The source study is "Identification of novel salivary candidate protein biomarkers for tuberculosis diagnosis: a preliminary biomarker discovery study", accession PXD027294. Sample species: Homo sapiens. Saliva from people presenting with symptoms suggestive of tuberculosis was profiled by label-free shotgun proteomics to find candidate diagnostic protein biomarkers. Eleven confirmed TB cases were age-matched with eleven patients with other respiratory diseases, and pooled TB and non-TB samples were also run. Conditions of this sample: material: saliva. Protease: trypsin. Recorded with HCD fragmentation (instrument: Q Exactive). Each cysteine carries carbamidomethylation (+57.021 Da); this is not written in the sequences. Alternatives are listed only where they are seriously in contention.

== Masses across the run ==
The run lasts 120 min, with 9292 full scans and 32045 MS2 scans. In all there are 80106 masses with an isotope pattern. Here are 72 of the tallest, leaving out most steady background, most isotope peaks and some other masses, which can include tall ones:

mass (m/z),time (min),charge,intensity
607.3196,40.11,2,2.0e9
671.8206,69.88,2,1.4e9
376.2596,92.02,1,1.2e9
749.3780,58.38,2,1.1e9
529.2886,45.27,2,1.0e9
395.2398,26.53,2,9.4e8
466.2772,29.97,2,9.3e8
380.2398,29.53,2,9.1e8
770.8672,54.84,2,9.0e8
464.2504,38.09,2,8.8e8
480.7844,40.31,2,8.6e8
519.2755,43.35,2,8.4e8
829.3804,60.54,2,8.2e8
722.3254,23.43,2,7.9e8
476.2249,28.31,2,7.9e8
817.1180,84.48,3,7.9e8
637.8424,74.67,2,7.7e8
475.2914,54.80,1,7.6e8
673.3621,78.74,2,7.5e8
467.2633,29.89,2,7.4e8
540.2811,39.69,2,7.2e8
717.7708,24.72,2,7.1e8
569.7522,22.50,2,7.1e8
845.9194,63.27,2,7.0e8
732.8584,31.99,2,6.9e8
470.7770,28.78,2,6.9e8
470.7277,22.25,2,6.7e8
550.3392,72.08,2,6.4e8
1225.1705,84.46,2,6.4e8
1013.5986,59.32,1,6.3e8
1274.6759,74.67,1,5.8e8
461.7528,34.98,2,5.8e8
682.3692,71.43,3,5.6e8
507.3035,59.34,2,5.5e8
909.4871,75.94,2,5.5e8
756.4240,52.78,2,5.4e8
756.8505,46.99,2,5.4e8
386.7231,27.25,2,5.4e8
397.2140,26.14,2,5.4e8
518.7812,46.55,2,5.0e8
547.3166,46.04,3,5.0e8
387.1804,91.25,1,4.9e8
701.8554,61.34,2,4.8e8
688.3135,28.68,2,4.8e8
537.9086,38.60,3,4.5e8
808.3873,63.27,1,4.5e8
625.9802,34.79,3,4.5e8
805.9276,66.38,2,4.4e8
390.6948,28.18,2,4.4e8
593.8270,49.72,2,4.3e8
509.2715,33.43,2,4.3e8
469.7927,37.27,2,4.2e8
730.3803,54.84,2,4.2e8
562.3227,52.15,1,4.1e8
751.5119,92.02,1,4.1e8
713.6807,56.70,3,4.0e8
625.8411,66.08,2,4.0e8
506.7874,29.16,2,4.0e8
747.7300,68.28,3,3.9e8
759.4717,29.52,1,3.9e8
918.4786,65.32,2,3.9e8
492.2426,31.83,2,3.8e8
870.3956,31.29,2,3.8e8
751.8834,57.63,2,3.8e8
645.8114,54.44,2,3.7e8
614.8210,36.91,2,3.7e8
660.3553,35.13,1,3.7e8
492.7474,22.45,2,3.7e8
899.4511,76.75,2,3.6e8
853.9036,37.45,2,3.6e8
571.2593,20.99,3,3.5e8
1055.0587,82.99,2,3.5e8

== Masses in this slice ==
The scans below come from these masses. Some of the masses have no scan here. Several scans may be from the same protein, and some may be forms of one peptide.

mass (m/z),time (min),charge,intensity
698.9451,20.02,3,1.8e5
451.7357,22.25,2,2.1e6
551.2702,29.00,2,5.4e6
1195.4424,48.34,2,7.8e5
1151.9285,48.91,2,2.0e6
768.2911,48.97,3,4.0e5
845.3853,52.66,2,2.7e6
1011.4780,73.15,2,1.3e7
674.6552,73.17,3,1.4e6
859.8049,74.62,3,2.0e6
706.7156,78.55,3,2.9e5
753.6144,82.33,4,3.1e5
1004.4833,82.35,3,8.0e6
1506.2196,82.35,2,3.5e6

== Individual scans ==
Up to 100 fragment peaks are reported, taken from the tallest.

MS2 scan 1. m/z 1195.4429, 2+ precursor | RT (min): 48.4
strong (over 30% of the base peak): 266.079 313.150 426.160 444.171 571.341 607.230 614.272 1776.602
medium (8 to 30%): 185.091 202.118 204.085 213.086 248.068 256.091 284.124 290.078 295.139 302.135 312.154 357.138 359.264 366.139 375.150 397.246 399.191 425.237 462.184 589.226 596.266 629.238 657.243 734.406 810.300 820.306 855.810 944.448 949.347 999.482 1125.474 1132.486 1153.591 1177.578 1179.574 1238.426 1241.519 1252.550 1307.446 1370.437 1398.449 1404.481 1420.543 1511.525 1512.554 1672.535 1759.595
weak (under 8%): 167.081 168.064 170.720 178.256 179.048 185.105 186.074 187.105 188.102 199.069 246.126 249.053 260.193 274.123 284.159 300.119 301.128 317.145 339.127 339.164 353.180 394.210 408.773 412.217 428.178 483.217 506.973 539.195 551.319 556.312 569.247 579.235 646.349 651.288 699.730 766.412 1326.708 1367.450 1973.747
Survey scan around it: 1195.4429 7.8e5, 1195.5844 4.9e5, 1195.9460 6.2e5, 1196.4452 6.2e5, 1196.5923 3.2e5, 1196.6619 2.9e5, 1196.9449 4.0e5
Best hit: VSDPSQPCDFHYECECICS
ID confidence: 0.90
Fragment ions: [(187.11, "b2"), (248.07, "y2-H2O"), (266.08, "y2"), (284.12, "b3-H2O"), (302.14, "b3"), (399.19, "b4"), (539.20, "y4"), (596.27, "b6-H2O"), (614.27, "b6"), (1404.48, "y10"), (1776.60, "y13")]

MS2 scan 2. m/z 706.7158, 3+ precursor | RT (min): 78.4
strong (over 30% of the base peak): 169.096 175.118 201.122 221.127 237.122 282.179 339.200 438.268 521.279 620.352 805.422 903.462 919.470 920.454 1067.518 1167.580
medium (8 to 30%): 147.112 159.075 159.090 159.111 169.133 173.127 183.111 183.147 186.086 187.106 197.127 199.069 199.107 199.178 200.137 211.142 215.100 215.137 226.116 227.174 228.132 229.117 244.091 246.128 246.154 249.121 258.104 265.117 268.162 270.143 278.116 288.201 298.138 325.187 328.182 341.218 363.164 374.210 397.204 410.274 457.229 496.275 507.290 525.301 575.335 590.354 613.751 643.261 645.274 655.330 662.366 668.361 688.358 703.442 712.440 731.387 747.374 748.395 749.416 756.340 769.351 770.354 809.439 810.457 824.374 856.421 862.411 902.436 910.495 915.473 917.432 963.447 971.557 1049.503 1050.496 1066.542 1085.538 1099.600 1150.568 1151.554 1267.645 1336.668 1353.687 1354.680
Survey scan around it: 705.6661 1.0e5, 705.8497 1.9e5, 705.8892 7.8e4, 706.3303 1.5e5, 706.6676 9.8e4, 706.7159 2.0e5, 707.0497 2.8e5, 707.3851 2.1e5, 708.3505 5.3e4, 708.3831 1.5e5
Best hit: VDIPALGVSVTFNGQVFQAR
ID confidence: 0.99
Fragment ions: [(175.12, "y1"), (187.11, "a2"), (215.10, "b2"), (246.15, "y2"), (282.18, "IPA internal"), (328.18, "b3"), (339.20, "PALG internal"), (341.22, "ALGV internal"), (363.16, "TFN internal"), (374.21, "y3"), (397.20, "DIPA internal"), (438.27, "PALGV internal"), (496.28, "b5"), (521.28, "y4"), (525.30, "PALGVS internal"), (620.35, "y5"), (731.39, "y6-NH3"), (748.40, "y6"), (805.42, "y7"), (902.44, "y8-NH3"), (919.47, "y8"), (1049.50, "y9-NH3"), (1066.54, "y9"), (1150.57, "y10-NH3"), (1167.58, "y10"), (1336.67, "y12-NH3"), (1353.69, "y12"), (1354.68, "y12 isotope")]

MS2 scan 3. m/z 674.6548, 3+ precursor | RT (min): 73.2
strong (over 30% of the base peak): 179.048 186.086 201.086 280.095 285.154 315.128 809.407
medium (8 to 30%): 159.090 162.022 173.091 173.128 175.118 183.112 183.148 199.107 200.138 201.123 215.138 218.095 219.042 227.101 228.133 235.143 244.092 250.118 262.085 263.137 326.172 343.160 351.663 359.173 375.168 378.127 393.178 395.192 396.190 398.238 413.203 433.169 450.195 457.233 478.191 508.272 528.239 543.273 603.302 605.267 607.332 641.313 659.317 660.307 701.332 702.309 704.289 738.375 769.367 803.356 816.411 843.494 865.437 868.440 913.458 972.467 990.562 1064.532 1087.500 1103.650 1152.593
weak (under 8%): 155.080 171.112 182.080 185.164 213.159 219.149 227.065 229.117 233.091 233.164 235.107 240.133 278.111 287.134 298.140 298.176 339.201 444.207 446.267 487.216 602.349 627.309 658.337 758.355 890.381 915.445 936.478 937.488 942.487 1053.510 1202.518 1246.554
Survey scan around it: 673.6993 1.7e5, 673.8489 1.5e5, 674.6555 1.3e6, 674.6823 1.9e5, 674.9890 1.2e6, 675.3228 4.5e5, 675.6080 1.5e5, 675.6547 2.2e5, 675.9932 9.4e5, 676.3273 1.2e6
Best hit: AENYPEVSIDQVGQVLTC
ID confidence: 0.99
Fragment ions: [(173.09, "a2"), (179.05, "y1"), (201.09, "b2"), (262.09, "y2-H2O"), (280.10, "y2"), (285.15, "QVG internal"), (287.13, "a3"), (315.13, "b3"), (326.17, "PEV internal"), (343.16, "DQV internal"), (375.17, "y3-H2O"), (393.18, "y3"), (398.24, "GQVL internal"), (413.20, "PEVS internal"), (444.21, "SIDQ internal"), (450.20, "a4"), (478.19, "b4"), (641.31, "PEVSID internal"), (659.32, "y6-H2O"), (704.29, "b6"), (803.36, "b7"), (890.38, "b8"), (1246.55, "b11")]

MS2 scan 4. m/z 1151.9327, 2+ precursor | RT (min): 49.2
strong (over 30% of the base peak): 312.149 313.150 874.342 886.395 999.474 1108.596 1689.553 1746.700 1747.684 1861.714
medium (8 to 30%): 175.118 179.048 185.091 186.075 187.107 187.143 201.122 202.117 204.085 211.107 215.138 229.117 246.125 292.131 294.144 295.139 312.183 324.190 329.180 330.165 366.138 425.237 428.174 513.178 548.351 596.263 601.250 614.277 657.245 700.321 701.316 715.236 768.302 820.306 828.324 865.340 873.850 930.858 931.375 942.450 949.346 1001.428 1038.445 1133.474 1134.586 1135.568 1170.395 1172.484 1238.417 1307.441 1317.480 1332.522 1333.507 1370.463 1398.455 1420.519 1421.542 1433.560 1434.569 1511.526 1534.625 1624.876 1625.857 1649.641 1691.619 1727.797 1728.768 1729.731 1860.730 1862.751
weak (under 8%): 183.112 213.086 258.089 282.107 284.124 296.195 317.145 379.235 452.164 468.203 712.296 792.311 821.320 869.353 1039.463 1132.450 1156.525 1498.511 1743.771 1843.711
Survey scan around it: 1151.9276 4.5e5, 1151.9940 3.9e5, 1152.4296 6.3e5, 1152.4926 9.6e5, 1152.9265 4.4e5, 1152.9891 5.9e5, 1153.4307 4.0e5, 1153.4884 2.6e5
Relative to scan 1, this peptide measures about 87.02 Da lighter. Shared peaks include scan 1's b2 and b6. Shifted by that mass: that scan's y4 to 452.16 (y3 here), y10 to 1317.48 (y9 here), y13 to 1689.55 (y12 here).
Best hit: VSDPSQPCDFHYECECIC
ID confidence: 0.90
Fragment ions: [(179.05, "y1"), (187.11, "b2"), (284.12, "b3-H2O"), (292.13, "y2"), (452.16, "y3"), (468.20, "b5-H2O"), (596.26, "b6-H2O"), (614.28, "b6"), (1133.47, "b10"), (1170.40, "y8"), (1317.48, "y9"), (1433.56, "b12"), (1434.57, "b12 isotope"), (1689.55, "y12")]

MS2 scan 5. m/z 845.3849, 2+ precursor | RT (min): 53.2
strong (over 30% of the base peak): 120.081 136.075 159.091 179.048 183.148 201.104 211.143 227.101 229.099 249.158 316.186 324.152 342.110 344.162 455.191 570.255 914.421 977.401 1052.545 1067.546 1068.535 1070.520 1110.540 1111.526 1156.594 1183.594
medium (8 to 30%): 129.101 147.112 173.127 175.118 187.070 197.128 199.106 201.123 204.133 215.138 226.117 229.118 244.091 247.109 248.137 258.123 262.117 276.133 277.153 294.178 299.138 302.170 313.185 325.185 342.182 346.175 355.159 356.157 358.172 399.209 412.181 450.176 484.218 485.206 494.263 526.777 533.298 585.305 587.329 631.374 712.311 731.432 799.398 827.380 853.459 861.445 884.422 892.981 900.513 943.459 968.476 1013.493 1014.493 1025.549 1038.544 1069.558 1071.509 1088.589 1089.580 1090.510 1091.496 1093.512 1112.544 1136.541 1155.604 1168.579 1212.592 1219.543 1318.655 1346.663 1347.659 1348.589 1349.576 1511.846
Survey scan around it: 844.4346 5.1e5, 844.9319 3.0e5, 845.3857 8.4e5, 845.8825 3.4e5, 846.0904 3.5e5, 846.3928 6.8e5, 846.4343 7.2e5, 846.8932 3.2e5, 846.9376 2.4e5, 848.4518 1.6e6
Best hit: MPLEELGQQVDCDR
ID confidence: 0.80
Fragment ions: [(175.12, "y1"), (201.10, "a2"), (229.10, "b2"), (342.18, "b3"), (450.18, "y3"), (977.40, "y8"), (1090.51, "y9"), (1219.54, "y10"), (1348.59, "y11")]

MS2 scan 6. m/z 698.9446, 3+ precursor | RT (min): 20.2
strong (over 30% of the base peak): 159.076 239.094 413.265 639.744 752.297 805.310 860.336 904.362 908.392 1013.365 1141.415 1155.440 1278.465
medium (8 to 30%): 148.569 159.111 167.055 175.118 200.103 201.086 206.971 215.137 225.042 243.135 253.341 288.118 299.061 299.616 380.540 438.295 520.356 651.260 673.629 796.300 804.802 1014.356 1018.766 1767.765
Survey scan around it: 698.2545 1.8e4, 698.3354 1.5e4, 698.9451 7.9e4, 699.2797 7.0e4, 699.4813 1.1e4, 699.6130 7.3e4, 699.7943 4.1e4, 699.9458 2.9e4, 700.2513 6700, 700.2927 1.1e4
Best hit: SAEAQAMQHQCTCCQER
ID confidence: 0.99
Fragment ions: [(159.08, "b2"), (175.12, "y1"), (200.10, "AQ internal"), (201.09, "AE internal"), (288.12, "b3"), (639.74, "y9++"), (752.30, "b13++"), (796.30, "y12-NH3++"), (804.80, "y12++"), (805.31, "y12++ isotope"), (860.34, "y13-NH3++"), (904.36, "y14++"), (1013.37, "y7"), (1141.42, "y8"), (1278.47, "y9")]

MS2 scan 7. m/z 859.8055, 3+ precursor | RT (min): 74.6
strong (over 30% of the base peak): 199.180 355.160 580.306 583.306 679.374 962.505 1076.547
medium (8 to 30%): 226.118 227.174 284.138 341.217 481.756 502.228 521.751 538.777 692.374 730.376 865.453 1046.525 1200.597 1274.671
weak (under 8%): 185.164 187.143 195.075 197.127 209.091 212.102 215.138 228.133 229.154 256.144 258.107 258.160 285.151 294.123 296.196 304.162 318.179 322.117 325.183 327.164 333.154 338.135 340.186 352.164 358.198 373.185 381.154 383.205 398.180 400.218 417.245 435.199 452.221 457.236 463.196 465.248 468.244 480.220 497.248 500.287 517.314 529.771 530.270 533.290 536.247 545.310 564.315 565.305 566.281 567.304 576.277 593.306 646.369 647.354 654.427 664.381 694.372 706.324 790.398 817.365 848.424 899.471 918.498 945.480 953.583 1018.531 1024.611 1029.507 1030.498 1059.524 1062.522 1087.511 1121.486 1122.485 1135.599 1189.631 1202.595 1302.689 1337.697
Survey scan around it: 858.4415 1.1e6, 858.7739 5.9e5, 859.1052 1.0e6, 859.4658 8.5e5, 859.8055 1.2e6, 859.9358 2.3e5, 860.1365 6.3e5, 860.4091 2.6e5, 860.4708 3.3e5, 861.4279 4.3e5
Best hit: none found

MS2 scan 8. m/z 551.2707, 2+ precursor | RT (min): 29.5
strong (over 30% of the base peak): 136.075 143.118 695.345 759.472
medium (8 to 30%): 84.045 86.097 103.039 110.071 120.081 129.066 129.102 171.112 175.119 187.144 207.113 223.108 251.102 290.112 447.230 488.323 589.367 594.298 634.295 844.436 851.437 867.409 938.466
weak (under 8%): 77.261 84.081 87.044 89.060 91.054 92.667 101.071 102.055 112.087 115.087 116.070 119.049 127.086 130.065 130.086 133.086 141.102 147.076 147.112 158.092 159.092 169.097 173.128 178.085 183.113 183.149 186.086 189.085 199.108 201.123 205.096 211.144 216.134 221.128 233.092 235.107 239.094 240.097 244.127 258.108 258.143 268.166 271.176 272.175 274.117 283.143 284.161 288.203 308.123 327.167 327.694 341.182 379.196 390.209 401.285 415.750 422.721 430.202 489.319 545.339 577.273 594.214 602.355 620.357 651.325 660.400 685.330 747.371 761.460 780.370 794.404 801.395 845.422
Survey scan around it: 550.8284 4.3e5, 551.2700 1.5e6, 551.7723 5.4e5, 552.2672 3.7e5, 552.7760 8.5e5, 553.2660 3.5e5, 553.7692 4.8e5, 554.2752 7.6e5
Best hit: EQPLGLECR
ID confidence: 0.75
Fragment ions: [(84.05, "imm. E-H2O"), (86.10, "imm. L/I"), (101.07, "imm. Q"), (102.06, "a1"), (112.09, "imm. R-NH3"), (158.09, "y1-NH3"), (175.12, "y1"), (240.10, "b2-H2O"), (258.11, "b2"), (327.17, "a3"), (422.72, "y7++"), (577.27, "y4"), (634.30, "y5"), (747.37, "y6"), (844.44, "y7")]

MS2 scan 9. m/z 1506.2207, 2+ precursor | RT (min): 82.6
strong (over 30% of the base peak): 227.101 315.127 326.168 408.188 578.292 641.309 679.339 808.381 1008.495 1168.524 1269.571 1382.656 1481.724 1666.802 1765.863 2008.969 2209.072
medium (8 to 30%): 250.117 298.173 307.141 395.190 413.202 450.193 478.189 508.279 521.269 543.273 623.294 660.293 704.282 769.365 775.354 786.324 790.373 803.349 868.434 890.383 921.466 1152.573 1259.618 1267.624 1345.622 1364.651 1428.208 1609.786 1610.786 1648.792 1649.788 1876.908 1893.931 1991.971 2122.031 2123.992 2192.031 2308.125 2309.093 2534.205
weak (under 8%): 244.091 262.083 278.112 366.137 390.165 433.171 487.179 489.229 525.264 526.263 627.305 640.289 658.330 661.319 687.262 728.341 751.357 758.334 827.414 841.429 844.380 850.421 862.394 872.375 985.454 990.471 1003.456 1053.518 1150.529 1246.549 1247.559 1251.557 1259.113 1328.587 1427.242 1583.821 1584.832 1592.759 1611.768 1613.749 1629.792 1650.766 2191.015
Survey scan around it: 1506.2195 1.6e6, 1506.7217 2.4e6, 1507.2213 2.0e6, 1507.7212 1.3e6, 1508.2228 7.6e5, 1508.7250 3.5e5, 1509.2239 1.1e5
Relative to scan 3, the neutral mass is about 989.48 Da heavier. Shared peaks include scan 3's b3, b4, b6, b7, b8 and b11. Moved by the same mass: scan 3's y1 to 1168.52 (y10 here), y2 to 1269.57 (y11 here), y3 to 1382.66 (y12 here).
Best hit: AENYPEVSIDQVGQVLTCSLETGLTCK
ID confidence: 0.99
Fragment ions: [(227.10, "PE internal"), (244.09, "EN internal"), (250.12, "NY-CO internal"), (262.08, "TC internal"), (278.11, "NY internal"), (307.14, "y2"), (315.13, "b3"), (326.17, "PEV internal"), (390.17, "YPE internal"), (408.19, "y3"), (413.20, "PEVS internal"), (450.19, "a4"), (478.19, "b4"), (489.23, "YPEV internal"), (521.27, "y4"), (578.29, "y5"), (641.31, "PEVSID internal"), (679.34, "y6"), (687.26, "b6-NH3"), (704.28, "b6"), (775.35, "a7"), (786.32, "b7-NH3"), (790.37, "y7-H2O"), (803.35, "b7"), (808.38, "y7"), (872.38, "b8-H2O"), (890.38, "b8"), (921.47, "y8"), (985.45, "b9-H2O"), (1003.46, "b9"), (1008.50, "y9"), (1168.52, "y10"), (1246.55, "b11"), (1247.56, "b11 isotope"), (1251.56, "y11-H2O"), (1259.11, "y23-NH3++"), (1259.62, "y23-NH3++ isotope"), (1267.62, "y23++"), (1269.57, "y11"), (1328.59, "b12-NH3"), (1345.62, "b12"), (1364.65, "y12-H2O"), (1382.66, "y12"), (1481.72, "y13"), (1592.76, "y14-NH3"), (1609.79, "y14"), (1610.79, "y14 isotope"), (1611.77, "b15-H2O"), (1648.79, "y15-H2O"), (1649.79, "y15-NH3"), (1666.80, "y15"), (1765.86, "y16"), (1876.91, "y17-NH3"), (1893.93, "y17"), (2008.97, "y18"), (2122.03, "y19"), (2192.03, "y20-NH3"), (2209.07, "y20"), (2308.13, "y21"), (2534.21, "y23")]

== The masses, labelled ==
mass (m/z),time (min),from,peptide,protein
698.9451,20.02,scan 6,SAEAQAMQHQCTCCQER,MUC5B
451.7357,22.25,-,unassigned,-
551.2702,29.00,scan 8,EQPLGLECR (uncertain),"MUC5B, if the peptide is right"
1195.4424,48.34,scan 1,VSDPSQPCDFHYECECICS,MUC5B
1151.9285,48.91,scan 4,VSDPSQPCDFHYECECIC,MUC5B
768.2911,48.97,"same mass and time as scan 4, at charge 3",VSDPSQPCDFHYECECIC,MUC5B
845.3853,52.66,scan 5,MPLEELGQQVDCDR (uncertain),"MUC5B, if the peptide is right"
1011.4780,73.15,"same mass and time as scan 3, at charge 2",AENYPEVSIDQVGQVLTC,MUC5B
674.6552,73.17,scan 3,AENYPEVSIDQVGQVLTC,MUC5B
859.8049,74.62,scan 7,unassigned,-
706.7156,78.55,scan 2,VDIPALGVSVTFNGQVFQAR,MUC5B
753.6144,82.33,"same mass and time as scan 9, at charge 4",AENYPEVSIDQVGQVLTCSLETGLTCK,MUC5B
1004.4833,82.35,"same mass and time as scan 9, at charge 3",AENYPEVSIDQVGQVLTCSLETGLTCK,MUC5B
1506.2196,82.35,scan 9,AENYPEVSIDQVGQVLTCSLETGLTCK,MUC5B

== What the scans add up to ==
- Scans 1, 2, 3, 4, 6 and 9: 6 peptides of Mucin-5B (MUC5B, Q9HC84). These scans cover residues 1832-1858, 5058-5076, 5188-5207 and 5692-5708 of its 5762 residues. Scans 5 and 8 may belong here too.